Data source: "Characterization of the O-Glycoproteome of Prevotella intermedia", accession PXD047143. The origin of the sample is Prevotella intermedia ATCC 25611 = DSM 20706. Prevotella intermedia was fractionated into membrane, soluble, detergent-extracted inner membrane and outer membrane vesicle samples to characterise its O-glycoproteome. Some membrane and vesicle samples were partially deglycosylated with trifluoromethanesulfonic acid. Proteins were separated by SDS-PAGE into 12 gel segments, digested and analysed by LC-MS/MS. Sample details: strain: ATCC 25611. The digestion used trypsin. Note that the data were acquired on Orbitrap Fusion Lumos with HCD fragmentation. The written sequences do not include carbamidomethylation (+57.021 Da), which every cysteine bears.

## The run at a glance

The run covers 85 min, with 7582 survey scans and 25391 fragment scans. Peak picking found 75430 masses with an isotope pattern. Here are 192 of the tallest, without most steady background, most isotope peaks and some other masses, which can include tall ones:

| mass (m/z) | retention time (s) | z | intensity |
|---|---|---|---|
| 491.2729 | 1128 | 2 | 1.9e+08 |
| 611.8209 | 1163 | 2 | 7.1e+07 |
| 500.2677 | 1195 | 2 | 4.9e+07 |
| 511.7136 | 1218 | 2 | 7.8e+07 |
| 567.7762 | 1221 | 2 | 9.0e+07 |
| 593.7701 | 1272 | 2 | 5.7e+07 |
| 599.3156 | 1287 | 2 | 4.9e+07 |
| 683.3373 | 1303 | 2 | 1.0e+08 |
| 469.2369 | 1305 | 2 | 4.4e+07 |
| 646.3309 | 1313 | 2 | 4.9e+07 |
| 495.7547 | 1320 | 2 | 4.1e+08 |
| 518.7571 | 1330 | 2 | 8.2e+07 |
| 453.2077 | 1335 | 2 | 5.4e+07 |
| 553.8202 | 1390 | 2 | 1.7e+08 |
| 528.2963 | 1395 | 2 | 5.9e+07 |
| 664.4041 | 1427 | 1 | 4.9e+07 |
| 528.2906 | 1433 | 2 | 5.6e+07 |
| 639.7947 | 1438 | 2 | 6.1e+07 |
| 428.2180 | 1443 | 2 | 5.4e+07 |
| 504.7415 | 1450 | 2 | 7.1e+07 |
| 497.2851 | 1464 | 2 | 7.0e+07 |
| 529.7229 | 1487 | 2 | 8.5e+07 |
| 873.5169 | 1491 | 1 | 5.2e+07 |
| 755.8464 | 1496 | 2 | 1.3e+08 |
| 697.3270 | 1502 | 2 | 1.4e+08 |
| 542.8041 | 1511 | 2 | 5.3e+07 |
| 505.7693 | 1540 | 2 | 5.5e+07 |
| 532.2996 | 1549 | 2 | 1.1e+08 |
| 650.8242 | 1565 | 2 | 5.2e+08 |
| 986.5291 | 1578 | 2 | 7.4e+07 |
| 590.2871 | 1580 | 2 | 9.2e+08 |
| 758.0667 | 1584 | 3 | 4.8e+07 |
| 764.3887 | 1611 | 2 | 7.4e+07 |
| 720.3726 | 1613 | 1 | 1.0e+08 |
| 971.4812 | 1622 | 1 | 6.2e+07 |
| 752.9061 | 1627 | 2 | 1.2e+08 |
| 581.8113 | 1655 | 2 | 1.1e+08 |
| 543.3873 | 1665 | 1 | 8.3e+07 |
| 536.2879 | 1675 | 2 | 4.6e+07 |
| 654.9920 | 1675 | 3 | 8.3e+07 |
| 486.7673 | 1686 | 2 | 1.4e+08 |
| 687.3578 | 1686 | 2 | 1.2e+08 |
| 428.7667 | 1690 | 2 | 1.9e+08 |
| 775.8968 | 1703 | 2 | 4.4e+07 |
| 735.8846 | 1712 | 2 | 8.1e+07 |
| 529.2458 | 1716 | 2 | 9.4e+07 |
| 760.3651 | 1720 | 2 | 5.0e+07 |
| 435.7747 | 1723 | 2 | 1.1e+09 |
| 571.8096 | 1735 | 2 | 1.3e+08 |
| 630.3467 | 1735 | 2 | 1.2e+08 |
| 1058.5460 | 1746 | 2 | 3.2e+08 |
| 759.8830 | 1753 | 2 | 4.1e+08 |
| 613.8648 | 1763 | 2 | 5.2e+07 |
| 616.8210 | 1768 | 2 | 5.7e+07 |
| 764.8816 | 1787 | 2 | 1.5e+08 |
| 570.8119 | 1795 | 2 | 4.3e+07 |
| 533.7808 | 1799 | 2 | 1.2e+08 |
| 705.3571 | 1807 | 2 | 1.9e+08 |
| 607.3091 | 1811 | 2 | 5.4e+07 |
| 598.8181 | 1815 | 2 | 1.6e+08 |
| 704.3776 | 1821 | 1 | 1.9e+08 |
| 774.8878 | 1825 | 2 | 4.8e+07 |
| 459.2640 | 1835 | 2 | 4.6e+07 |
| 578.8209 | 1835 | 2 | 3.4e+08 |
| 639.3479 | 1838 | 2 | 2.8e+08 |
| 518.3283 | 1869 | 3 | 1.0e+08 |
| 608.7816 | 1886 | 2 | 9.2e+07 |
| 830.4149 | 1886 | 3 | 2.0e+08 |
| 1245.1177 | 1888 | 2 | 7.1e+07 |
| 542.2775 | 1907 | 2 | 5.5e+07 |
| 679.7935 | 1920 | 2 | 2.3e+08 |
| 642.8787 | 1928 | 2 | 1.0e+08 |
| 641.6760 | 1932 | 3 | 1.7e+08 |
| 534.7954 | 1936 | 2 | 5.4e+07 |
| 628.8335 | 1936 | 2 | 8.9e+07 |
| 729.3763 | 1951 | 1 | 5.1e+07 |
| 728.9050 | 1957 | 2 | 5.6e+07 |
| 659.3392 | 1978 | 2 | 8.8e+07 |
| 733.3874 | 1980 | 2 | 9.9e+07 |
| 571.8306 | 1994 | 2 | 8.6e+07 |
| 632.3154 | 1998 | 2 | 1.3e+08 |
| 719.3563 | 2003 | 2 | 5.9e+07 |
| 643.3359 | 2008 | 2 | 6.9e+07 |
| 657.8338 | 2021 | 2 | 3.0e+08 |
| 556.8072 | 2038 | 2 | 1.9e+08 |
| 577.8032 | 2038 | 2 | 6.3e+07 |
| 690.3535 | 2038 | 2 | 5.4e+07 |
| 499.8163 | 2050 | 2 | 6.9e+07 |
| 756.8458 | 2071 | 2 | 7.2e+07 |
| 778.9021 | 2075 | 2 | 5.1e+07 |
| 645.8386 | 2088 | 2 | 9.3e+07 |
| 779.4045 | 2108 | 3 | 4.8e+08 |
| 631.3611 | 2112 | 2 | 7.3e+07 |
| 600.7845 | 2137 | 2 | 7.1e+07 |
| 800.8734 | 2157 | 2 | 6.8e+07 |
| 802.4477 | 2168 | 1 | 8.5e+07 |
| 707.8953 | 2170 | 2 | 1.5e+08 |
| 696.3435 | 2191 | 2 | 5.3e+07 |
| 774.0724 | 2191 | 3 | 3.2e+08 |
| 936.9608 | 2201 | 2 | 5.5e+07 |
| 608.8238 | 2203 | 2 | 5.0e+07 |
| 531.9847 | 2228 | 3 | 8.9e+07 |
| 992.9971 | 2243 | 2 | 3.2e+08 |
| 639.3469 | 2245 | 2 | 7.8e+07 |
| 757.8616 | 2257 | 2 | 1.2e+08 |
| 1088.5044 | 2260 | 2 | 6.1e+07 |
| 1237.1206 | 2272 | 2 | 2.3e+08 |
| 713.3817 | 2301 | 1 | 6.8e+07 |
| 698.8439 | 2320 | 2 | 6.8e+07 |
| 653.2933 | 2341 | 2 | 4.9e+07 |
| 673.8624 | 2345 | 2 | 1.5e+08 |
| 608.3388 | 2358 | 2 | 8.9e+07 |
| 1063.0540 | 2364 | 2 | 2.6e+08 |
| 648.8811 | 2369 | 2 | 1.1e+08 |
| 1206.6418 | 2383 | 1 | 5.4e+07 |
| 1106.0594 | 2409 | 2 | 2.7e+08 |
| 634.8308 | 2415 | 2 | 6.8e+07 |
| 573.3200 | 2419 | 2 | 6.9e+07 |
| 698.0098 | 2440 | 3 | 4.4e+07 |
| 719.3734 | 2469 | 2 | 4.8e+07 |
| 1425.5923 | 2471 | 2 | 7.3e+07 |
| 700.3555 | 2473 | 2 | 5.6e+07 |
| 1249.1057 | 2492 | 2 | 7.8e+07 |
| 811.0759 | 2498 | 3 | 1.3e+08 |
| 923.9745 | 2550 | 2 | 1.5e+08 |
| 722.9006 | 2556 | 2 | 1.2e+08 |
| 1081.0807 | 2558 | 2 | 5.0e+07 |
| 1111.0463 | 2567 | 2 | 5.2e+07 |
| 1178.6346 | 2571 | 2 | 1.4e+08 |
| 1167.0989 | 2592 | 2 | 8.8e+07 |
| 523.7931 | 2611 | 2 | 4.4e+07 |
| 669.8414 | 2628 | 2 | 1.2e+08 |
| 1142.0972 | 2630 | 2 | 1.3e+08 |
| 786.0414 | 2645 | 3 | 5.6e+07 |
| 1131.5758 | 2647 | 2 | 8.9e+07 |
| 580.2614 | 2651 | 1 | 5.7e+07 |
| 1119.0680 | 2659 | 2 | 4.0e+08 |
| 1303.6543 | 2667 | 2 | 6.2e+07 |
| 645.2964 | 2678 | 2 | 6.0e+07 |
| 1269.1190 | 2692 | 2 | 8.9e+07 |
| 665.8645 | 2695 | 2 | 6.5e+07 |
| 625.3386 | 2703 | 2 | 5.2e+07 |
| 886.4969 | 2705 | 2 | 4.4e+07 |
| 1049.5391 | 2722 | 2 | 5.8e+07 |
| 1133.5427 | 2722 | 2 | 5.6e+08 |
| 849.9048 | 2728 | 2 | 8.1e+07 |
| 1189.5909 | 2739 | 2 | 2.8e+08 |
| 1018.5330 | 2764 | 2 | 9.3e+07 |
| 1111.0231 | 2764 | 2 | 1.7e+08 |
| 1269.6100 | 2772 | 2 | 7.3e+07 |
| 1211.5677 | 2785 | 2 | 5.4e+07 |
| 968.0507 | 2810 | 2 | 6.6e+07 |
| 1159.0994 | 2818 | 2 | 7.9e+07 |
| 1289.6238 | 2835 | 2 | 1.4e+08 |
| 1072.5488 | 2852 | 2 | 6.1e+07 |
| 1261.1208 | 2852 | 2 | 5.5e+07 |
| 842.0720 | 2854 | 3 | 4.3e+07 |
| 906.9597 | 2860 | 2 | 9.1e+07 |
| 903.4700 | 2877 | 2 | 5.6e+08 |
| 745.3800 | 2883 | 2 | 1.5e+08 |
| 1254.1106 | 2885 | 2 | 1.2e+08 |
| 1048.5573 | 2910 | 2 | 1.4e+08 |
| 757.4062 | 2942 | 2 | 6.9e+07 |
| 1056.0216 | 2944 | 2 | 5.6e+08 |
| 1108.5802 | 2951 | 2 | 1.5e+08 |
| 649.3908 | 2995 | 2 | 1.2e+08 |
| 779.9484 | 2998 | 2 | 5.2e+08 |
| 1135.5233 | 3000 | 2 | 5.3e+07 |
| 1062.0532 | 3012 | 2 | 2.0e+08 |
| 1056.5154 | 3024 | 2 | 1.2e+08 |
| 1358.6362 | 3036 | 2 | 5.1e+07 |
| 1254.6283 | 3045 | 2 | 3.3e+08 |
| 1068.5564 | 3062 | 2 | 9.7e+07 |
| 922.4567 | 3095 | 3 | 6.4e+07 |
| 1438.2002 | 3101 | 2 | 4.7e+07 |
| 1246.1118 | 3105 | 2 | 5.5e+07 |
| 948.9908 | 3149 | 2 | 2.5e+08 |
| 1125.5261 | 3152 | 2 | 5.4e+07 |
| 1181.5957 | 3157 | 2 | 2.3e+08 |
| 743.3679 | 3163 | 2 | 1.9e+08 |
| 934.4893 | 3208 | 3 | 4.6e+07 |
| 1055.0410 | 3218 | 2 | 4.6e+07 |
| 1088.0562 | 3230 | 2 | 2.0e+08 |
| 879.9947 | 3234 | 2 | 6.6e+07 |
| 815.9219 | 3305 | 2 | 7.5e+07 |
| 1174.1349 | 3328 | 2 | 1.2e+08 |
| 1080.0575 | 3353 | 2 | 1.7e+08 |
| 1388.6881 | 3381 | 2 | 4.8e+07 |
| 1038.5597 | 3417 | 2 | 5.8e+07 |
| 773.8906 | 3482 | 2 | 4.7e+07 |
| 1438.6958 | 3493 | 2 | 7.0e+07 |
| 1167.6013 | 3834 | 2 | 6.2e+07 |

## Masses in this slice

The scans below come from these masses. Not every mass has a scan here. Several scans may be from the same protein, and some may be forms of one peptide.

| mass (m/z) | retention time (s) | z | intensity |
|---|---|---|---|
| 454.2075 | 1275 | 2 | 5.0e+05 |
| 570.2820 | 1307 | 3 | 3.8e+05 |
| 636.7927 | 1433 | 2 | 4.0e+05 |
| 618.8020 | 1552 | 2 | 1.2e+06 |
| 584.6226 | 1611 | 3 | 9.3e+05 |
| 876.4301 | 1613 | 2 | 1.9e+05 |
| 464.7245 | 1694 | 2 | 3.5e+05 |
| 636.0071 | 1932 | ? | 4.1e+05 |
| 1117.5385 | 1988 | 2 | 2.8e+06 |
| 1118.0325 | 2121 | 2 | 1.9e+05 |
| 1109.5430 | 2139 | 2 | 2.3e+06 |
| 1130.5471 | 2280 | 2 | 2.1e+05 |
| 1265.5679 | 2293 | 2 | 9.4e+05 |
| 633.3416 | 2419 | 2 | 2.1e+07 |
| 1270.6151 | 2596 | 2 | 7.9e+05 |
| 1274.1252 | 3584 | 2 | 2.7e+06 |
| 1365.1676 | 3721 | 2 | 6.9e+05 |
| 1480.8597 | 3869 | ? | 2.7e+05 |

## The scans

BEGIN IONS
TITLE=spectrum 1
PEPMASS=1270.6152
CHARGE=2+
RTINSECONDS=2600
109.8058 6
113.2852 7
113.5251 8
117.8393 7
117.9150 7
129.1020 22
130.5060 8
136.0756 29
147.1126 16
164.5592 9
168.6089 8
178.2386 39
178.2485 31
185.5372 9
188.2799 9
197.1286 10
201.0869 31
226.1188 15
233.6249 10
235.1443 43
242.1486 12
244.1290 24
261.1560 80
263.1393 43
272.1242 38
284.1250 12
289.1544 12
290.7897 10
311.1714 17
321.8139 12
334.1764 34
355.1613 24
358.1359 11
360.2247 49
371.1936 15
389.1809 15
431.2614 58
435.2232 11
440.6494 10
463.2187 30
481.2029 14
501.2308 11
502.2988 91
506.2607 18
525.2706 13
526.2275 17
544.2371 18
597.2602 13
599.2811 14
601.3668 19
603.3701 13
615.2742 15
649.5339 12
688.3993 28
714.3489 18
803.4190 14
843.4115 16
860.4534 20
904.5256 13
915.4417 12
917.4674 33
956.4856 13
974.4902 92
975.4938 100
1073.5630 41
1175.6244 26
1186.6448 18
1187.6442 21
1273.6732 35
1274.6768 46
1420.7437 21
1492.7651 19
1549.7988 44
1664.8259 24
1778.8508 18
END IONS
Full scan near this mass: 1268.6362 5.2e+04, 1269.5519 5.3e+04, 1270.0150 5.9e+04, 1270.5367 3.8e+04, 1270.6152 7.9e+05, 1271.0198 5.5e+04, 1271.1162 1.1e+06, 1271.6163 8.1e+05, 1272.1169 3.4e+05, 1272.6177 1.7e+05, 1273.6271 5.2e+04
Assignments: none
Sequences that fit: none found

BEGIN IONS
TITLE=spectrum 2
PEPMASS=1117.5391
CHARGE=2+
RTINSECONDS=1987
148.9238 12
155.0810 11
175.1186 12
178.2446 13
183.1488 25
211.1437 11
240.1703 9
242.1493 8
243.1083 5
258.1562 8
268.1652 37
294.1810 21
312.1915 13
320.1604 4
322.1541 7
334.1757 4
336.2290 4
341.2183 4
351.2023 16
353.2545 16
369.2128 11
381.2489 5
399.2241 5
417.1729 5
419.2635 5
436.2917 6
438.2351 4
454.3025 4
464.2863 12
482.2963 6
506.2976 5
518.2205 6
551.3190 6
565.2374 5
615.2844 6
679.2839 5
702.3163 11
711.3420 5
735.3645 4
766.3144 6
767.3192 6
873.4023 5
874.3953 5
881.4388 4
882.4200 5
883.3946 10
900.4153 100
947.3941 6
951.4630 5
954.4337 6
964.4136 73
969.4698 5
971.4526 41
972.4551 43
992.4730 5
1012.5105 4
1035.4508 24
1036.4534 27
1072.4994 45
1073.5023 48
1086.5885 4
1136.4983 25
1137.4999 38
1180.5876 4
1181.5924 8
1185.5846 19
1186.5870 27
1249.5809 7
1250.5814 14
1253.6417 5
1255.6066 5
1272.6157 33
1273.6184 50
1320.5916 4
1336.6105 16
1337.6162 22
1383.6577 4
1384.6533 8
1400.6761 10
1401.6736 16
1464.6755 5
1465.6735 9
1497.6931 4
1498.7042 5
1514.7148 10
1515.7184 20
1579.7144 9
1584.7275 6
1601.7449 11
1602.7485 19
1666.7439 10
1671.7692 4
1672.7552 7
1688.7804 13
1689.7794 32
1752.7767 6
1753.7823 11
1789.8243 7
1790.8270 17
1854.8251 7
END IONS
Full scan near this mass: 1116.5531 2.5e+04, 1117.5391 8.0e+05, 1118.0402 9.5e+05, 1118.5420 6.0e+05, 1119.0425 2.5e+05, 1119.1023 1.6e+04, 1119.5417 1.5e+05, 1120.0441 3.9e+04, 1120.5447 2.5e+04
Assignments: 175.12 [y1]; 322.15 [y2]; 565.24 [y4]; 679.28 [y5]; 766.31 [y6]; 964.41 [y8]; 1035.45 [y9]; 1136.50 [y10]; 1249.58 [y11]; 1336.61 [y12]; 1464.68 [y13]; 1752.78 [y16]; 268.17 [b3]; 381.25 [b4]; 482.30 [b5]; 258.16 [y2-CH4SO]; 615.28 [y5-CH4SO]; 702.32 [y6-CH4SO]; 900.42 [y8-CH4SO]; 947.39 [y8-NH3]; 971.45 [y9-CH4SO]; 1072.50 [y10-CH4SO]; 1185.58 [y11-CH4SO]; 1272.62 [y12-CH4SO]; 1400.68 [y13-CH4SO]; 1514.71 [y14-CH4SO]; 1601.74 [y15-CH4SO]; 1688.78 [y16-CH4SO]; 1789.82 [y17-CH4SO]; 464.29 [b5-H2O]; 551.32 [b6-H2O]; 881.44 [b9-NH3]; 1253.64 [b13-NH3]; 240.17 [a3]; 353.25 [a4]; 454.30 [a5]; 294.18 [int. PLT-H2O]; 312.19 [int. PLT]; 369.21 [int. GPLT]; 399.22 [int. PLTS]; 417.17 [int. SSNQ]; 972.46 [y9-CH4SO isotope]; 1036.45 [y9 isotope]; 1073.50 [y10-CH4SO isotope]; 1186.59 [y11-CH4SO isotope]; 1273.62 [y12-CH4SO isotope]; 1337.62 [y12 isotope]; 1401.67 [y13-CH4SO isotope]; 1602.75 [y15-CH4SO isotope]; 1753.78 [y16 isotope]
Sequences that fit: {"LGPLTSSNQSLTAPTSNNEM[+15.9949]R": "firm, 99%"}

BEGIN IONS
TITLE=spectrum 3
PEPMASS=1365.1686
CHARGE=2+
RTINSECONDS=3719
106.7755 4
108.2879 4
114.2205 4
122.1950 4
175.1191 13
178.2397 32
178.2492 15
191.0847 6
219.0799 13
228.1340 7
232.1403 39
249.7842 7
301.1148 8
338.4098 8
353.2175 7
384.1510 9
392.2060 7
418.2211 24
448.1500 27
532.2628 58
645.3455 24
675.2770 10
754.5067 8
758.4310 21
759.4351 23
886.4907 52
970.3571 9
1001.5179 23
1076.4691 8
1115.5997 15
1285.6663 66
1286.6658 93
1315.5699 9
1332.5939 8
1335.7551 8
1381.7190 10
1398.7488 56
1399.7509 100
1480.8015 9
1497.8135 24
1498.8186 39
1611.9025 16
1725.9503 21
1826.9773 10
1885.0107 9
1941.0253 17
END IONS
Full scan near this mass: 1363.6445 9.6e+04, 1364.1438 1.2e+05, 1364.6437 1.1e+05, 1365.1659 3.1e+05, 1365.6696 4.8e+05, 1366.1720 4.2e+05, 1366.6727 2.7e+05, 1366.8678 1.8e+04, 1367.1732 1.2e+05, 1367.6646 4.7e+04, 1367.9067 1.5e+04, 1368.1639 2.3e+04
Assignments: 175.12 [y1]; 232.14 [y2]; 418.22 [y3]; 532.26 [y4]; 645.35 [y5]; 758.43 [y6]; 886.49 [y7]; 1001.52 [y8]; 1285.67 [y11]; 1398.75 [y12]; 1497.81 [y13]; 219.08 [b2]; 448.15 [b4]; 675.28 [b6]; 1381.72 [y12-NH3]; 1480.80 [y13-NH3]; 384.15 [b4-CH4SO]; 191.08 [a2]; 228.13 [int. LN]; 301.11 [int. AND]; 1286.67 [y11 isotope]; 1498.82 [y13 isotope]
Sequences that fit: {"M[+15.9949]ANDLNDGGTNLVLGNLDQLINWGR": "firm, 99%"}

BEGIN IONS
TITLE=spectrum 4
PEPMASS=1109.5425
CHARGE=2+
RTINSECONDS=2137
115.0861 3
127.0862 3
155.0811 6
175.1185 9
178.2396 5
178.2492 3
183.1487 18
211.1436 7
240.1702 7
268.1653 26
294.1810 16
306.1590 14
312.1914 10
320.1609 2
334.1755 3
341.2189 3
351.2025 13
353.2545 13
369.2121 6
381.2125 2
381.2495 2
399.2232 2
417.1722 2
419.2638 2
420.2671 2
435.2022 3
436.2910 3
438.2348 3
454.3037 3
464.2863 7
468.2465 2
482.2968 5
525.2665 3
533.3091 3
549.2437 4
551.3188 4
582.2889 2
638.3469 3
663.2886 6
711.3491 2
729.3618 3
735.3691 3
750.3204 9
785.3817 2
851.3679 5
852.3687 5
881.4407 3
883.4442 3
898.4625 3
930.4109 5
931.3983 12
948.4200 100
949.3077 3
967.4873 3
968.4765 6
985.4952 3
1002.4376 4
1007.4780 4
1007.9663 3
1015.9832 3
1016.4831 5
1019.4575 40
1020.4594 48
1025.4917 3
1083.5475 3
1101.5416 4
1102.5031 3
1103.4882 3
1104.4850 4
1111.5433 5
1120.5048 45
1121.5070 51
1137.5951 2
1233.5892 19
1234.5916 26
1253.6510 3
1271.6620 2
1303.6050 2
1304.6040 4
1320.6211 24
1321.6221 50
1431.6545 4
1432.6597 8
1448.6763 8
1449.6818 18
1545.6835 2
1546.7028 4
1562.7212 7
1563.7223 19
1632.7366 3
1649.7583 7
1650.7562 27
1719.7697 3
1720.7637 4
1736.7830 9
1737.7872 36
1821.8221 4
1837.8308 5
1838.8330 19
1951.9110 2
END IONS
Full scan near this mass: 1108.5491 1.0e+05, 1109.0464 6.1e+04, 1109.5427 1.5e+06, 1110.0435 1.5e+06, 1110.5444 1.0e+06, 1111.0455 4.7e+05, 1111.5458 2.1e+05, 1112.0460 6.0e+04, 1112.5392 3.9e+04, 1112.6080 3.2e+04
Against scan 2, this peptide measures about 15.99 Da lighter. The peaks in common include scan 2's b3, b4, b5 and y1. Moved by the same mass: that scan's y2 to 306.16, y4 to 549.24, y5 to 663.29, y6 to 750.32, y8 to 948.42.
Assignments: 175.12 [y1]; 306.16 [y2]; 435.20 [y3]; 549.24 [y4]; 663.29 [y5]; 750.32 [y6]; 851.37 [y7]; 948.42 [y8]; 1019.46 [y9]; 1120.50 [y10]; 1233.59 [y11]; 1320.62 [y12]; 1448.68 [y13]; 1562.72 [y14]; 1649.76 [y15]; 1736.78 [y16]; 1837.83 [y17]; 268.17 [b3]; 381.25 [b4]; 482.30 [b5]; 898.46 [b9]; 985.50 [b10]; 930.41 [y8-H2O]; 931.40 [y8-NH3]; 1002.44 [y9-NH3]; 1102.50 [y10-H2O]; 1103.49 [y10-NH3]; 1303.61 [y12-NH3]; 1431.65 [y13-NH3]; 1545.68 [y14-NH3]; 1632.74 [y15-NH3]; 1719.77 [y16-NH3]; 1015.98 [y19-NH3++]; 464.29 [b5-H2O]; 551.32 [b6-H2O]; 638.35 [b7-H2O]; 881.44 [b9-NH3]; 967.49 [b10-H2O]; 968.48 [b10-NH3]; 240.17 [a3]; 353.25 [a4]; 454.30 [a5]; 127.09 [int. GP-CO]; 155.08 [int. GP]; 183.15 [int. PL-CO]; 211.14 [int. PL]; 294.18 [int. PLT-H2O]; 312.19 [int. PLT]; 369.21 [int. GPLT]; 399.22 [int. PLTS]; 417.17 [int. SSNQ]; 852.37 [y7 isotope]; 1016.48 [y19-NH3++ isotope]; 1020.46 [y9 isotope]; 1104.49 [y10-NH3 isotope]; 1121.51 [y10 isotope]; 1234.59 [y11 isotope]; 1720.76 [y16-NH3 isotope]
Sequences that fit: {"LGPLTSSNQSLTAPTSNNEMR": "firm, 99%"}

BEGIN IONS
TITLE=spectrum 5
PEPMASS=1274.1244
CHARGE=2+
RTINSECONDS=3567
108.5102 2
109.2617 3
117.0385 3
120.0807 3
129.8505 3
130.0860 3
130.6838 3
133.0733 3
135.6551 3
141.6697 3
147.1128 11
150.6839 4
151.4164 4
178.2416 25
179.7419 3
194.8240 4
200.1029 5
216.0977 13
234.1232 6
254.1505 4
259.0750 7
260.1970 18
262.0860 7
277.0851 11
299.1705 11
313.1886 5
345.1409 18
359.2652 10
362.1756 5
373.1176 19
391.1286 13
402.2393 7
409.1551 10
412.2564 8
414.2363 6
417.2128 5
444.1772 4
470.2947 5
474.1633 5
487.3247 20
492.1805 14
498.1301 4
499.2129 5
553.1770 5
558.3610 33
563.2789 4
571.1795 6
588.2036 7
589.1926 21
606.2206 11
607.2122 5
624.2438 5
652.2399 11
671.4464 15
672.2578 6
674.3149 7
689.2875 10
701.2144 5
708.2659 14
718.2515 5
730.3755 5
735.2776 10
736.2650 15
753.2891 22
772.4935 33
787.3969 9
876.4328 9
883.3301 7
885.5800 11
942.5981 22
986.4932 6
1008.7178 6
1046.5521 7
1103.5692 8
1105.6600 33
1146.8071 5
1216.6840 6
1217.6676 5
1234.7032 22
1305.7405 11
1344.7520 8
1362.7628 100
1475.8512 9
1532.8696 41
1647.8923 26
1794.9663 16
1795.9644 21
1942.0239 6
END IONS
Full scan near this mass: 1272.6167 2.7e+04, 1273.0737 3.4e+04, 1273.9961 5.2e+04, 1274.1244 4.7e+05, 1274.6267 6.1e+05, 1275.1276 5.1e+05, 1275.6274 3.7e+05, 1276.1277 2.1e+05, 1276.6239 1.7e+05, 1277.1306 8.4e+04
Assignments: 147.11 [y1]; 260.20 [y2]; 359.27 [y3]; 487.32 [y4]; 558.36 [y5]; 671.45 [y6]; 772.49 [y7]; 885.58 [y8]; 942.60 [y9]; 1105.66 [y10]; 1234.70 [y11]; 1305.74 [y12]; 1362.76 [y13]; 1475.85 [y14]; 1532.87 [y15]; 1647.89 [y16]; 1794.97 [y17]; 1942.02 [y18]; 216.10 [b2]; 345.14 [b3]; 492.18 [b4]; 606.22 [b5]; 753.29 [b6]; 130.09 [y1-NH3]; 470.29 [y4-NH3]; 1216.68 [y11-H2O]; 1217.67 [y11-NH3]; 1344.75 [y13-H2O]; 474.16 [b4-H2O]; 588.20 [b5-H2O]; 589.19 [b5-NH3]; 689.29 [b6-CH4SO]; 735.28 [b6-H2O]; 736.27 [b6-NH3]; 883.33 [b7-NH3]; 200.10 [int. AQ]; 259.08 [int. EM[+15.9949]-H2O]; 262.09 [int. M[+15.9949]N]; 277.09 [int. EM[+15.9949]]; 299.17 [int. AQV]; 313.19 [int. LAQ]; 373.12 [int. NEM[+15.9949]-H2O]; 391.13 [int. NEM[+15.9949]]; 409.16 [int. M[+15.9949]NF]; 412.26 [int. LAQV]; 414.24 [int. TLAQ]; 120.08 [imm F]; 1795.96 [y17 isotope]
Sequences that fit: {"TNEM[+15.9949]NFFDGIGAEYGLTLAQVIK": "firm, 99%"}

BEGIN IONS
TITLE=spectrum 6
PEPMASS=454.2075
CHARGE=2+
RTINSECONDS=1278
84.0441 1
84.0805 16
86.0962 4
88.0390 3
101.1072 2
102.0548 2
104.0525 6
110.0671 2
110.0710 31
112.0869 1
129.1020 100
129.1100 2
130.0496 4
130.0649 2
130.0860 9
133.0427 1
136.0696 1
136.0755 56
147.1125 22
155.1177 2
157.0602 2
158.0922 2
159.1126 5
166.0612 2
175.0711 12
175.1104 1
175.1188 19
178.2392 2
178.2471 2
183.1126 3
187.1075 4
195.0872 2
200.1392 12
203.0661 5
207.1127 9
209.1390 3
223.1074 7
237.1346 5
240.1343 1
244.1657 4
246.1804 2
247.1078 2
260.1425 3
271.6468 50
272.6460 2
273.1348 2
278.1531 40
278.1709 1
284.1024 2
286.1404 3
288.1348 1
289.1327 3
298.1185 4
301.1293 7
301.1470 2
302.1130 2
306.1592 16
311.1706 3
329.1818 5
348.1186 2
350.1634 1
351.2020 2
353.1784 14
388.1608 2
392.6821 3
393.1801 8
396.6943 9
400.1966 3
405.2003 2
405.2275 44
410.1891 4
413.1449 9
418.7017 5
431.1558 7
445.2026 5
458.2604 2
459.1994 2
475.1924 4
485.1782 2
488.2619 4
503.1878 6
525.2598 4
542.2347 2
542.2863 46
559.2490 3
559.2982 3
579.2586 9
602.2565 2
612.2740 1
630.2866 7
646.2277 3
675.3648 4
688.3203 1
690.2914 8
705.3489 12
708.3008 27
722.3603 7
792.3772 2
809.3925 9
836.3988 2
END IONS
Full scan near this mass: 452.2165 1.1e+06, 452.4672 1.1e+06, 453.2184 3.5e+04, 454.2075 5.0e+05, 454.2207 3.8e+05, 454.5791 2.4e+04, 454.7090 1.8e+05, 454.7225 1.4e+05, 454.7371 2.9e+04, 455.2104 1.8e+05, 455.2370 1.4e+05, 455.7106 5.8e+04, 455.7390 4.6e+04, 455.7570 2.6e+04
Assignments: 175.12 [y1]; 306.16 [y2]; 405.23 [y3]; 542.29 [y4]; 271.65 [y4++]; 705.35 [y5]; 353.18 [y5++]; 792.38 [y6]; 396.69 [y6++]; 203.07 [b2]; 503.19 [b4]; 602.26 [b5]; 158.09 [y1-NH3]; 289.13 [y2-NH3]; 525.26 [y4-NH3]; 688.32 [y5-NH3]; 348.12 [b3-H2O]; 485.18 [b4-H2O]; 88.04 [a1]; 175.07 [a2]; 475.19 [a4]; 445.20 [prec-H2O++]; 209.14 [int. HV-CO]; 237.13 [int. HV]; 273.13 [int. YH-CO]; 301.13 [int. YH]; 388.16 [int. SYH]; 400.20 [int. YHV]; 104.05 [imm M]; 110.07 [imm H]; 112.09 [imm R-NH3]; 136.08 [imm Y]
Sequences that fit: {"DSYHVMR": "firm, 99%"}
Likely interfering peptide: AKEWDMK/2 at m/z 454.22, with 147.11 [y1]; 200.14 [b2]; 278.15 [y2]; 329.18 [b3]; 393.18 [y3]; 579.26 [y4]; 630.29 [b5]; 708.30 [y5]; 836.40 [y6]

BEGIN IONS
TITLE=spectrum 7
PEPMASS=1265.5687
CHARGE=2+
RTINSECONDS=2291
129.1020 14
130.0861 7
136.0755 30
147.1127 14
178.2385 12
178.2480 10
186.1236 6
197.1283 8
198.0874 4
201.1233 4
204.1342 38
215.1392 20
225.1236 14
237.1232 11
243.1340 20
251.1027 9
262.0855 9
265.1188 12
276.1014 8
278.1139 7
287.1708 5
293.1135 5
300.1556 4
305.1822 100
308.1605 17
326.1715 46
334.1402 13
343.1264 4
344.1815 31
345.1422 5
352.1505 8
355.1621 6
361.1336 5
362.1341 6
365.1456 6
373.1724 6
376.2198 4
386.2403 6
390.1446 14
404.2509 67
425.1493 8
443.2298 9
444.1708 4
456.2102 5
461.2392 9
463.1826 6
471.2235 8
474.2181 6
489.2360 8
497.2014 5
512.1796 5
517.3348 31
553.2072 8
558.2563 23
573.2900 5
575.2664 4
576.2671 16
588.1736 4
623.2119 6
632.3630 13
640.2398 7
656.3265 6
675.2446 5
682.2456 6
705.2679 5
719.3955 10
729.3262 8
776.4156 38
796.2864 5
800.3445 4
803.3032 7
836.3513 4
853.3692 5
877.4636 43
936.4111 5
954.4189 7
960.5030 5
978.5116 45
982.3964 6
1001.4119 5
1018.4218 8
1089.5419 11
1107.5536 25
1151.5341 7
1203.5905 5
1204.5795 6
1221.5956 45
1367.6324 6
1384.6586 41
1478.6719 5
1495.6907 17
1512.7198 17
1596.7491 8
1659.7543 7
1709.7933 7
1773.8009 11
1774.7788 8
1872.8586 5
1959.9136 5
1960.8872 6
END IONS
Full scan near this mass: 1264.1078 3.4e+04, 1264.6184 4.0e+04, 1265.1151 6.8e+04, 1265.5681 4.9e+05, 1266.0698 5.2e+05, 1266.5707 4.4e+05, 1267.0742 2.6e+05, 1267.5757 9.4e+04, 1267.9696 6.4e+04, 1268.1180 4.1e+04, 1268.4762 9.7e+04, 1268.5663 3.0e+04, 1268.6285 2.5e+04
Assignments: 147.11 [y1]; 204.13 [y2]; 305.18 [y3]; 404.25 [y4]; 517.33 [y5]; 632.36 [y6]; 719.40 [y7]; 776.42 [y8]; 877.46 [y9]; 978.51 [y10]; 1107.55 [y11]; 1221.60 [y12]; 1384.66 [y13]; 1512.72 [y14]; 1659.75 [y15]; 1773.80 [y16]; 243.13 [b2]; 344.18 [b3]; 1018.42 [b8]; 129.10 [y1-H2O]; 130.09 [y1-NH3]; 186.12 [y2-H2O]; 287.17 [y3-H2O]; 386.24 [y4-H2O]; 960.50 [y10-H2O]; 1089.54 [y11-H2O]; 1203.59 [y12-H2O]; 1204.58 [y12-NH3]; 1367.63 [y13-NH3]; 1495.69 [y14-NH3]; 1709.79 [y16-CH4SO]; 1872.86 [y17-CH4SO]; 225.12 [b2-H2O]; 326.17 [b3-H2O]; 489.24 [b4-H2O]; 576.27 [b5-H2O]; 853.37 [b7-H2O]; 954.42 [b8-CH4SO]; 215.14 [a2]; 201.12 [int. VT]; 237.12 [int. TY-CO]; 251.10 [int. YS]; 262.09 [int. NM[+15.9949]]; 265.12 [int. TY]; 276.10 [int. M[+15.9949]Q]; 278.11 [int. YN]; 334.14 [int. TYS-H2O]; 345.14 [int. NET]; 352.15 [int. TYS]; 361.13 [int. TGSD]; 365.15 [int. SYN]; 373.17 [int. GSDI]; 390.14 [int. NM[+15.9949]Q]; 425.15 [int. YNM[+15.9949]]; 512.18 [int. SYNM[+15.9949]]; 553.21 [int. YNM[+15.9949]Q]; 136.08 [imm Y]
Sequences that fit: {"ELTYSYNM[+15.9949]QYNETTGSDIVTGK": "firm, 99%"}

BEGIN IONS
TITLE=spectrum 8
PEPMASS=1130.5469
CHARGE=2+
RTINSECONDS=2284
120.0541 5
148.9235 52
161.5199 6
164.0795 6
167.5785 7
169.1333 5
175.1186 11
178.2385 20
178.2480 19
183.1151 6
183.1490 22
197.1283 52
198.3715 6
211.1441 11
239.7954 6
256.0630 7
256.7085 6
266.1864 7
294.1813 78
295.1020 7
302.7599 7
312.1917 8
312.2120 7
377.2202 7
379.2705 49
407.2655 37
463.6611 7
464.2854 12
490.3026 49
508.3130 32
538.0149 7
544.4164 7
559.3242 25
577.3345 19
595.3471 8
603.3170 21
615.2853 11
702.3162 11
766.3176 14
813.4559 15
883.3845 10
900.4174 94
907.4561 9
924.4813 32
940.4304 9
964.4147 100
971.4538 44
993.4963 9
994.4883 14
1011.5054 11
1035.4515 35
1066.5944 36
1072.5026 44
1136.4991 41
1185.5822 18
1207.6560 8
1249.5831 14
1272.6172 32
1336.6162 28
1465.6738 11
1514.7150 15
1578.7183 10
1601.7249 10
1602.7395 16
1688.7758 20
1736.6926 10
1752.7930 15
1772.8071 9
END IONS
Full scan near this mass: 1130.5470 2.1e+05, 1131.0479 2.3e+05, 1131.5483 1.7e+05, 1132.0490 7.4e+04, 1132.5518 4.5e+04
Against scan 2, the neutral mass is about 26.02 Da heavier. Recurring here: scan 2's y1, y6, y8, y9, y10, y11, y12 and y16. Moved by the same mass: scan 2's b3 to 294.18, b4 to 407.27, b5 to 508.31.
Assignments: 175.12 [y1]; 766.32 [y6]; 964.41 [y8]; 1035.45 [y9]; 1136.50 [y10]; 1249.58 [y11]; 1336.62 [y12]; 1578.72 [y14]; 1752.79 [y16]; 197.13 [b2]; 294.18 [b3]; 407.27 [b4]; 508.31 [b5]; 595.35 [b6]; 924.48 [b9]; 1011.51 [b10]; 615.29 [y5-CH4SO]; 702.32 [y6-CH4SO]; 900.42 [y8-CH4SO]; 971.45 [y9-CH4SO]; 1072.50 [y10-CH4SO]; 1185.58 [y11-CH4SO]; 1272.62 [y12-CH4SO]; 1514.72 [y14-CH4SO]; 1688.78 [y16-CH4SO]; 490.30 [b5-H2O]; 577.33 [b6-H2O]; 907.46 [b9-NH3]; 993.50 [b10-H2O]; 994.49 [b10-NH3]; 169.13 [a2]; 266.19 [a3]; 379.27 [a4]; 183.15 [int. PL-CO]; 211.14 [int. PL]; 312.19 [int. PLT]
Sequences that fit: {"[+26.0157]-LGPLTSSNQSLTAPTSNNEM[+15.9949]R": "good, 90%"}

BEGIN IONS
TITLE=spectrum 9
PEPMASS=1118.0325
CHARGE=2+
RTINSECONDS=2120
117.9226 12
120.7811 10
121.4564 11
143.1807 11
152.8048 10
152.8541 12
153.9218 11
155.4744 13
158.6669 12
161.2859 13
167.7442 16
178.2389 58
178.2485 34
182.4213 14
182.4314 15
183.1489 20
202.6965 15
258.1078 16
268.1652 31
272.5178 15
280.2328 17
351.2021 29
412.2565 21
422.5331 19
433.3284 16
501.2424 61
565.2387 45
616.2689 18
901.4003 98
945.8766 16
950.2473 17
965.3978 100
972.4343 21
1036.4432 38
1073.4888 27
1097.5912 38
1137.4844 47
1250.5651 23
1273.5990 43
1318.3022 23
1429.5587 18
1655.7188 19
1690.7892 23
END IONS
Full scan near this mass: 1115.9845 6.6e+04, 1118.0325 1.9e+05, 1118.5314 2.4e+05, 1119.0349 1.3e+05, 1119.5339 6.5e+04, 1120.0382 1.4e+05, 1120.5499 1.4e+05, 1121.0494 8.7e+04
Relative to scan 2, this peptide measures about 0.99 Da heavier. Recurring here: scan 2's b3 and y4. Shifted by that mass: scan 2's y8 to 965.40, y9 to 1036.44, y10 to 1137.48, y11 to 1250.57.
Assignments: 565.24 [y4]; 965.40 [y8]; 1036.44 [y9]; 1137.48 [y10]; 1250.57 [y11]; 268.17 [b3]; 501.24 [y4-CH4SO]; 616.27 [y5-CH4SO]; 901.40 [y8-CH4SO]; 972.43 [y9-CH4SO]; 1073.49 [y10-CH4SO]; 1273.60 [y12-CH4SO]
Sequences that fit: {"LGPLTSSNQSLTAPTSN[+0.9840]NEM[+15.9949]R": "good, 85%"}

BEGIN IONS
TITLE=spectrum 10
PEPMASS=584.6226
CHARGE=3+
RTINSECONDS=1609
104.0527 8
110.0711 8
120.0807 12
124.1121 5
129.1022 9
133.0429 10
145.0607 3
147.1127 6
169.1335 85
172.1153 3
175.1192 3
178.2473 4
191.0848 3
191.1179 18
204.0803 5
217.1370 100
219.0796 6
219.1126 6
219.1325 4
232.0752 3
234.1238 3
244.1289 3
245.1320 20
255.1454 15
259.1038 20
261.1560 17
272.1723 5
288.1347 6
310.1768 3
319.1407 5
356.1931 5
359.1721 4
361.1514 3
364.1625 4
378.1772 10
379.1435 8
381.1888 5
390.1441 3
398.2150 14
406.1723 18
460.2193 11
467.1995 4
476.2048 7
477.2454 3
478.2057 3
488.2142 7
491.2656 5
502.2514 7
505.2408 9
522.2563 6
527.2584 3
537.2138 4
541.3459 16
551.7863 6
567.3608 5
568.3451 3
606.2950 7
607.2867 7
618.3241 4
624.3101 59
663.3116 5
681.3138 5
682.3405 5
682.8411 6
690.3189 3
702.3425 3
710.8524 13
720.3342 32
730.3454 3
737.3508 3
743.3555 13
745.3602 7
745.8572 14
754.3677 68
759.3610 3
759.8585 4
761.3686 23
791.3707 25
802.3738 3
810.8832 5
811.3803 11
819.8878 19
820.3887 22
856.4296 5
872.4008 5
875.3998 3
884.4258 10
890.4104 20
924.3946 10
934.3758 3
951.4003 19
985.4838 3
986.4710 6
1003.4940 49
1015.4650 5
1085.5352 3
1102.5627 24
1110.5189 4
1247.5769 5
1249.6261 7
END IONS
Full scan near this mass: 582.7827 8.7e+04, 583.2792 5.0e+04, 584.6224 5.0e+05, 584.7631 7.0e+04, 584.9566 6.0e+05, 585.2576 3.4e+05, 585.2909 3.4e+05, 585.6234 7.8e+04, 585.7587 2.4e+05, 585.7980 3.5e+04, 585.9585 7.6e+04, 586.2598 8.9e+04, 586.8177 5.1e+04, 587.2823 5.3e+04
Assignments: 147.11 [y1]; 261.16 [y2]; 398.22 [y3]; 527.26 [y4]; 624.31 [y5]; 761.37 [y6]; 381.19 [y6++]; 890.41 [y7]; 1003.49 [y8]; 502.25 [y8++]; 1102.56 [y9]; 551.79 [y9++]; 1249.63 [y10]; 682.34 [y11++]; 710.85 [y12++]; 754.37 [y13++]; 819.89 [y14++]; 245.13 [b2]; 129.10 [y1-H2O]; 244.13 [y2-NH3]; 606.30 [y5-H2O]; 607.29 [y5-NH3]; 743.36 [y6-H2O]; 872.40 [y7-H2O]; 985.48 [y8-H2O]; 986.47 [y8-NH3]; 1085.54 [y9-NH3]; 702.34 [y12-NH3++]; 745.36 [y13-H2O++]; 745.86 [y13-NH3++]; 810.88 [y14-H2O++]; 811.38 [y14-NH3++]; 737.35 [b13-H2O++]; 217.14 [a2]; 145.06 [int. SG]; 191.08 [int. MS-CO]; 219.08 [int. MS]; 259.10 [int. SGN]; 319.14 [int. GNF]; 364.16 [int. EHP]; 390.14 [int. MSGN]; 406.17 [int. SGNF]; 477.25 [int. LEHP]; 478.21 [int. PEHN]; 104.05 [imm M]; 110.07 [imm H]; 120.08 [imm F]; 682.84 [y11++ isotope]; 820.39 [y14++ isotope]
Sequences that fit: {"IMSGNFVLEHPEHNK": "firm, 99%"}
Likely interfering peptide: AFCAGGDMNVK/2 at m/z 585.26, with 219.11 [b2]; 379.14 [b3]; 491.27 [y4]; 663.31 [y6]; 720.33 [y7]; 791.37 [y8]; 951.40 [y9]

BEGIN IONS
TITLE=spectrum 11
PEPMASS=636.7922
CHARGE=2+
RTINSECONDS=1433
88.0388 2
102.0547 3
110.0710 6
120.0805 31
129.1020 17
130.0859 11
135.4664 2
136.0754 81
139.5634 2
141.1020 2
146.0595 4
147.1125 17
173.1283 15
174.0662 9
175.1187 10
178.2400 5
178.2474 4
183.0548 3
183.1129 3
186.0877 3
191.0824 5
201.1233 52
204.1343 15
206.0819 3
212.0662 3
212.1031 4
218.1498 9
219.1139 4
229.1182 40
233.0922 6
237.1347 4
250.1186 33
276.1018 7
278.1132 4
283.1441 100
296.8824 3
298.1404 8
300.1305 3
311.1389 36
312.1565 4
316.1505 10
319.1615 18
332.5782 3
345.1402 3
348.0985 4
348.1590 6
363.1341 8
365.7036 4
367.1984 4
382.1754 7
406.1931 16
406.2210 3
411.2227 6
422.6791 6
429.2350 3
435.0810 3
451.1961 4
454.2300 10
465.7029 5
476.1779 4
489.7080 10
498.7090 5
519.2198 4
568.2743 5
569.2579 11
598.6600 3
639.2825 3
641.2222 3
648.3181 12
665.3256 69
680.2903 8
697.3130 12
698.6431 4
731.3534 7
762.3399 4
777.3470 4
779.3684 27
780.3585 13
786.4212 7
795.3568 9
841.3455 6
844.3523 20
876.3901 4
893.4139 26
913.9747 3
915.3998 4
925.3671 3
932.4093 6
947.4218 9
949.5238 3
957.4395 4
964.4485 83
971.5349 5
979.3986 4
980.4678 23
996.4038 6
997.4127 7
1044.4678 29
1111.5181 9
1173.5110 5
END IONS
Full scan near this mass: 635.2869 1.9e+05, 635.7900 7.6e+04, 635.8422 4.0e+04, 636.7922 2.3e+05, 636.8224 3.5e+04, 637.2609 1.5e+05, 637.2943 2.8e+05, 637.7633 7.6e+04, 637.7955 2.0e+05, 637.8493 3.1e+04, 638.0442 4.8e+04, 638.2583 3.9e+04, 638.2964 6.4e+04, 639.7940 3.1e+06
Assignments: 147.11 [y1]; 204.13 [y2]; 319.16 [y3]; 406.19 [y4]; 569.26 [y5]; 697.31 [y6]; 844.35 [y7]; 422.68 [y7++]; 957.44 [y8]; 1044.47 [y9]; 1173.51 [y10]; 229.12 [b2]; 316.15 [b3]; 429.24 [b4]; 129.10 [y1-H2O]; 130.09 [y1-NH3]; 680.29 [y6-NH3]; 780.36 [y7-CH4SO]; 980.47 [y9-CH4SO]; 298.14 [b3-H2O]; 411.22 [b4-H2O]; 201.12 [a2]; 348.16 [int. SIM[+15.9949]]; 102.05 [imm E]; 136.08 [imm Y]
Sequences that fit: {"VESIM[+15.9949]QYSN[+0.9840]GK": "firm, 99%"}

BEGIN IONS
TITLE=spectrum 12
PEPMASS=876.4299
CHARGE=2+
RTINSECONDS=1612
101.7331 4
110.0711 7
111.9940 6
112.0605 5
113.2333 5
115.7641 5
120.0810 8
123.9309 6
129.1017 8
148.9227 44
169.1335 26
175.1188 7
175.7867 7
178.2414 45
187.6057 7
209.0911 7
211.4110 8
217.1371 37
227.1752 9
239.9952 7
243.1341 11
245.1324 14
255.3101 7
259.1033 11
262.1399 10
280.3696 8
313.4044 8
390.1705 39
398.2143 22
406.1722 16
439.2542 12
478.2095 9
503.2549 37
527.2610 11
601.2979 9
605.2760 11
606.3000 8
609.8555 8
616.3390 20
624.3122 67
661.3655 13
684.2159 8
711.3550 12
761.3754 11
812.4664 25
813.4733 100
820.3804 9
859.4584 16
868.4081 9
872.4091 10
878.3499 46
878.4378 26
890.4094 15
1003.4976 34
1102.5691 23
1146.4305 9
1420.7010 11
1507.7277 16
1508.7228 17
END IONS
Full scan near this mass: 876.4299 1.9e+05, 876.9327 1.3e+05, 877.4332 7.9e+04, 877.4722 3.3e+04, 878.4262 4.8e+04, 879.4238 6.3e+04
Same neutral mass as scan 10, in a different charge state and at about the same time. Shared peaks include that scan's b2, y3, y4, y5, y6, y7, y8 and y9.
Assignments: 398.21 [y3]; 527.26 [y4]; 624.31 [y5]; 761.38 [y6]; 890.41 [y7]; 1003.50 [y8]; 1102.57 [y9]; 1420.70 [y12]; 1507.73 [y13]; 245.13 [b2]; 129.10 [y1-H2O]; 606.30 [y5-H2O]; 872.41 [y7-H2O]; 217.14 [a2]; 259.10 [int. SGN]; 406.17 [int. SGNF]; 478.21 [int. PEHN]; 110.07 [imm H]; 120.08 [imm F]; 1508.72 [y13 isotope]
Sequences that fit: {"IMSGNFVLEHPEHNK": "firm, 99%"}

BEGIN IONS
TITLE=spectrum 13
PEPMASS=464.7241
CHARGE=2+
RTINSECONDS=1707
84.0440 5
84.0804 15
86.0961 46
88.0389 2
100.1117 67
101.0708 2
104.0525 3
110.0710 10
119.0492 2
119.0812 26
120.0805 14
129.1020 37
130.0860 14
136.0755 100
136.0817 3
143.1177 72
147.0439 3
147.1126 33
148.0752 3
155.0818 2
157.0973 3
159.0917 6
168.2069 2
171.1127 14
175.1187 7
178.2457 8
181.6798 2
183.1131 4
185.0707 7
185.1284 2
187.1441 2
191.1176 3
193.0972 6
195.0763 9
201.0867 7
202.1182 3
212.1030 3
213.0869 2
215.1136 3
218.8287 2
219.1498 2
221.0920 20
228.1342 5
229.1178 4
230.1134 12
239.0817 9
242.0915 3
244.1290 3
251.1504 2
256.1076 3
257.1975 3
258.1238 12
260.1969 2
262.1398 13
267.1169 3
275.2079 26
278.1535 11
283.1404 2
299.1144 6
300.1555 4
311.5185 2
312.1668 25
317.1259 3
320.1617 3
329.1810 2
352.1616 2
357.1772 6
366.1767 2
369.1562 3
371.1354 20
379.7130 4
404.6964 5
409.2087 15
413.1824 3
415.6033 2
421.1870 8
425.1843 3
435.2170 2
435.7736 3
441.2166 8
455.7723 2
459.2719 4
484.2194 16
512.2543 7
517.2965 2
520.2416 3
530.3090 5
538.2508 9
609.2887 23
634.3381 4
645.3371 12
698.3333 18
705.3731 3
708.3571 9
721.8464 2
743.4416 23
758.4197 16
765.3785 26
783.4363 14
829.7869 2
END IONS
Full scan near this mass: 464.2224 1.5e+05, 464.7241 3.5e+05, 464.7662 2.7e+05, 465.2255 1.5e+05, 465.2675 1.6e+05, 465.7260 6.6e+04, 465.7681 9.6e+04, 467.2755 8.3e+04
Assignments: 147.11 [y1]; 262.14 [y2]; 409.21 [y3]; 538.25 [y4]; 609.29 [y5]; 708.36 [y6]; 765.38 [y7]; 221.09 [b2]; 320.16 [b3]; 520.24 [b5]; 129.10 [y1-H2O]; 130.09 [y1-NH3]; 244.13 [y2-H2O]; 193.10 [a2]; 228.13 [int. GVA]; 300.16 [int. VAE]; 357.18 [int. GVAE]; 84.04 [imm E-H2O]; 84.08 [imm K-NH3]; 88.04 [imm D]; 120.08 [imm F]; 136.08 [imm Y]
Sequences that fit: {"YGVAEFDK": "firm, 99%"}

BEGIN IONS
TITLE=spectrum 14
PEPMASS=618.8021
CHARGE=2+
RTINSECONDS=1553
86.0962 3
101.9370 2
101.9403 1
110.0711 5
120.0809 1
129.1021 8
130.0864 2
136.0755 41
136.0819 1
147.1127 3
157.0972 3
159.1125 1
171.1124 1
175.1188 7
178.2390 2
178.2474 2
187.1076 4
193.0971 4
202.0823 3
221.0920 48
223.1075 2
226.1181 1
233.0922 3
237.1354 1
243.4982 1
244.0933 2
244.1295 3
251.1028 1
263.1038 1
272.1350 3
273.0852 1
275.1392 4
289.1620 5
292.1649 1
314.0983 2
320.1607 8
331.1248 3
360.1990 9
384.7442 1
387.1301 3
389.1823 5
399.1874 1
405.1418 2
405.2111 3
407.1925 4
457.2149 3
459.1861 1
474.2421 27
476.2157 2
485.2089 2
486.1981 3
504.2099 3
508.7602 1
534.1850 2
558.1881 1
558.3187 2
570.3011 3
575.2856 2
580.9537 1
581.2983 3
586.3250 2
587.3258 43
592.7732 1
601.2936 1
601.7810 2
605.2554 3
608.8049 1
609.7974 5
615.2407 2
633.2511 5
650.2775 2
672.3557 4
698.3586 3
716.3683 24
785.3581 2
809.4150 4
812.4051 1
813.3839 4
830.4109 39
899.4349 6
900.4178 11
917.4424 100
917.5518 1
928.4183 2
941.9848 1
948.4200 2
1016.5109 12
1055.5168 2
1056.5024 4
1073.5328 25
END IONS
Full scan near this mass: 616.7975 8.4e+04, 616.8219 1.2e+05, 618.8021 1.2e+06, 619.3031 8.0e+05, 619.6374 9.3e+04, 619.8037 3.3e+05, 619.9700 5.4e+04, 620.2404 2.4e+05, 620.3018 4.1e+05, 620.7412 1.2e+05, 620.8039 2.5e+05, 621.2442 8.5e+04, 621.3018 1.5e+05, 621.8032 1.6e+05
Assignments: 175.12 [y1]; 289.16 [y2]; 360.20 [y3]; 474.24 [y4]; 587.33 [y5]; 716.37 [y6]; 830.41 [y7]; 917.44 [y8]; 1016.51 [y9]; 508.76 [y9++]; 1073.53 [y10]; 221.09 [b2]; 320.16 [b3]; 407.19 [b4]; 650.28 [b6]; 272.14 [y2-NH3]; 457.21 [y4-NH3]; 570.30 [y5-NH3]; 698.36 [y6-H2O]; 812.41 [y7-H2O]; 813.38 [y7-NH3]; 899.43 [y8-H2O]; 900.42 [y8-NH3]; 1055.52 [y10-H2O]; 1056.50 [y10-NH3]; 389.18 [b4-H2O]; 504.21 [b5-NH3]; 633.25 [b6-NH3]; 193.10 [a2]; 292.16 [a3]; 609.80 [prec-H2O++]; 129.10 [int. GV-CO]; 157.10 [int. GV]; 159.11 [int. VS-CO]; 187.11 [int. VS]; 202.08 [int. SN]; 226.12 [int. GVS-H2O]; 244.09 [int. NE]; 244.13 [int. GVS]; 331.12 [int. SNE]; 86.10 [imm L/I]; 136.08 [imm Y]
Sequences that fit: {"YGVSNELNANR": "firm, 99%"}

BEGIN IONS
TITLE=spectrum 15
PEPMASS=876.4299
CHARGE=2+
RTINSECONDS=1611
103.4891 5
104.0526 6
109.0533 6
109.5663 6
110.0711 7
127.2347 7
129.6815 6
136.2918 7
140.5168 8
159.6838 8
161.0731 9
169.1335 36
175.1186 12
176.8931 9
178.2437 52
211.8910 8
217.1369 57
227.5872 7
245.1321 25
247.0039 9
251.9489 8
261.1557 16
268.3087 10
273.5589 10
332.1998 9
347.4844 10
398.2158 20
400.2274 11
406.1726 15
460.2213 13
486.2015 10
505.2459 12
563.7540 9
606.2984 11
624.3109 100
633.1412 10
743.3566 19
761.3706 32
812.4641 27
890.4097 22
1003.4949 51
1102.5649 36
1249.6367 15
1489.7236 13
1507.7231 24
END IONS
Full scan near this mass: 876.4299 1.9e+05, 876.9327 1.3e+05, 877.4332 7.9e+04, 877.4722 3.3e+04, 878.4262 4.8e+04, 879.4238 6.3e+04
Same precursor as scan 12 and at about the same time. Shared peaks include that scan's b2, y3, y5, y6, y7, y8, y9 and y13.
Assignments: 261.16 [y2]; 398.22 [y3]; 624.31 [y5]; 761.37 [y6]; 890.41 [y7]; 1003.49 [y8]; 1102.56 [y9]; 1249.64 [y10]; 1507.72 [y13]; 245.13 [b2]; 606.30 [y5-H2O]; 743.36 [y6-H2O]; 1489.72 [y13-H2O]; 486.20 [b5-NH3]; 217.14 [a2]; 406.17 [int. SGNF]; 104.05 [imm M]; 110.07 [imm H]
Sequences that fit: {"IMSGNFVLEHPEHNK": "firm, 99%"}

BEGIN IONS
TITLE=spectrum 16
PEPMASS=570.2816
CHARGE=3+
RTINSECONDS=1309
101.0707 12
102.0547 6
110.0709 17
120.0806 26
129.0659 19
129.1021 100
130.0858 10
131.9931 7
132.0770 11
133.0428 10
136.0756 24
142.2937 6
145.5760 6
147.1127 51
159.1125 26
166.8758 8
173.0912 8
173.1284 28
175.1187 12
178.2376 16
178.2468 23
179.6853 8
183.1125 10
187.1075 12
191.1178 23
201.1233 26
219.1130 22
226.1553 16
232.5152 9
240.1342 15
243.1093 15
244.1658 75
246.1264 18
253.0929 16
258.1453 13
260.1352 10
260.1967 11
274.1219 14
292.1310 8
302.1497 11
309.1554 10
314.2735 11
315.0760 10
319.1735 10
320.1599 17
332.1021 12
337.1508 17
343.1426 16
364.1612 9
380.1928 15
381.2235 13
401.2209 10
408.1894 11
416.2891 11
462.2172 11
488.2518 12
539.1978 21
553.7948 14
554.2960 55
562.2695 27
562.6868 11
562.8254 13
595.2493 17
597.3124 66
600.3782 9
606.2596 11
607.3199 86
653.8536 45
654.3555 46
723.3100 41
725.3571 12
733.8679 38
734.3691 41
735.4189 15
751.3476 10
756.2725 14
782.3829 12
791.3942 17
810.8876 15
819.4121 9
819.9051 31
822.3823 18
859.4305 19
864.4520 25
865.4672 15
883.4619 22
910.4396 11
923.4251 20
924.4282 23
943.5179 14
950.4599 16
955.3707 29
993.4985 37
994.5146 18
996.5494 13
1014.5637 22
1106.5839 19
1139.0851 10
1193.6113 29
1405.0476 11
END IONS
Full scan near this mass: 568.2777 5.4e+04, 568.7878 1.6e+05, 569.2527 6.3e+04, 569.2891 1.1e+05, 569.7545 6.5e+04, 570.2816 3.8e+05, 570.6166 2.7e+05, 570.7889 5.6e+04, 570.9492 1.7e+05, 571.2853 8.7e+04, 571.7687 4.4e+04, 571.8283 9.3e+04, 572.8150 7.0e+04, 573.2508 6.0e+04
Assignments: 147.11 [y1]; 244.17 [y2]; 381.22 [y3]; 191.12 [y3++]; 607.32 [y5]; 735.42 [y6]; 864.45 [y7]; 993.50 [y8]; 1106.58 [y9]; 553.79 [y9++]; 1193.61 [y10]; 597.31 [y10++]; 653.85 [y11++]; 733.87 [y12++]; 129.07 [b2]; 243.11 [b3]; 129.10 [y1-H2O]; 130.09 [y1-NH3]; 226.16 [y2-H2O]; 488.25 [y8-H2O++]; 725.36 [y12-NH3++]; 782.38 [y13-NH3++]; 810.89 [y14-NH3++]; 101.07 [a2]; 332.10 [int. GNC]; 364.16 [int. PEH]; 102.05 [imm E]; 110.07 [imm H]; 133.04 [imm C(cam)]; 654.36 [y11++ isotope]; 734.37 [y12++ isotope]
Sequences that fit: {"AGNCLSIEEKPEHPK": "firm, 99%"}
Likely interfering peptide: FATVQM[+15.9949]EGSR/2 at m/z 571.27, with 175.12 [y1]; 219.11 [b2]; 319.17 [y3]; 320.16 [b3]; 595.25 [y5]; 723.31 [y6]; 822.38 [y7]; 923.43 [y8]

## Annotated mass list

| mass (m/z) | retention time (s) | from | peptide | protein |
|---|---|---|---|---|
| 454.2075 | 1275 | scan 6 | DSYHVMR | nuoB |
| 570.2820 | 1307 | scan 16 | AGNCLSIEEKPEHPK | Glucose-1-phosphate thymidylyltransferase (A0A0S3UGA6) |
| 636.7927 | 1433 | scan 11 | VESIM[+15.9949]QYSN[+0.9840]GK | MORN repeat protein (A0A2M8M7C4) |
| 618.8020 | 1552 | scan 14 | YGVSNELNANR | Peptidase M6 (A0AAD1BKN7) |
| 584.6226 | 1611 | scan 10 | IMSGNFVLEHPEHNK | a variant or close relative of MORN repeat protein (A0A2M8M7C4) |
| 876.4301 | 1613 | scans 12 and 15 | IMSGNFVLEHPEHNK | a variant or close relative of MORN repeat protein (A0A2M8M7C4) |
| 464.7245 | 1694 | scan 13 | YGVAEFDK | Glucose-1-phosphate thymidylyltransferase (A0A0S3UGA6) |
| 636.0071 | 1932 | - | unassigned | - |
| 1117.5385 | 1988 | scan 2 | LGPLTSSNQSLTAPTSNNEM[+15.9949]R | Hemin-binding protein (A0A2A6EFX2) |
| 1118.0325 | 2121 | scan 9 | LGPLTSSNQSLTAPTSN[+0.9840]NEM[+15.9949]R | Hemin-binding protein (A0A2A6EFX2) |
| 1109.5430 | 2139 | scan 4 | LGPLTSSNQSLTAPTSNNEMR | Hemin-binding protein (A0A2A6EFX2) |
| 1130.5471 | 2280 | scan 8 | [+26.0157]-LGPLTSSNQSLTAPTSNNEM[+15.9949]R | Hemin-binding protein (A0A2A6EFX2) |
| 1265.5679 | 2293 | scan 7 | ELTYSYNM[+15.9949]QYNETTGSDIVTGK | MORN repeat protein (A0A2M8M7C4) |
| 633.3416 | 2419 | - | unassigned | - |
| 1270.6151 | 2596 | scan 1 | unassigned | - |
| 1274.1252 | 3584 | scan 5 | TNEM[+15.9949]NFFDGIGAEYGLTLAQVIK | MORN repeat protein (A0A2M8M7C4) |
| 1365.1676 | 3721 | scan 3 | M[+15.9949]ANDLNDGGTNLVLGNLDQLINWGR | nuoB |
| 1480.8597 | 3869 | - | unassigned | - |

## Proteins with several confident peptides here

- Scans 3 and 6: 2 peptides of NADH-quinone oxidoreductase subunit B (nuoB, A0A0H5BMP9). These scans cover residues 25-49 and 137-143 of its 290 residues.
- Scans 5, 7, 10, 11, 12 and 15: 4 peptides of MORN repeat protein (CUB97_01760, A0A2M8M7C4) or of its close relatives.
- Scans 13 and 16: 2 peptides of Glucose-1-phosphate thymidylyltransferase (PIOMA14_I_0038, A0A0S3UGA6). These scans cover residues 146-168 of its 294 residues.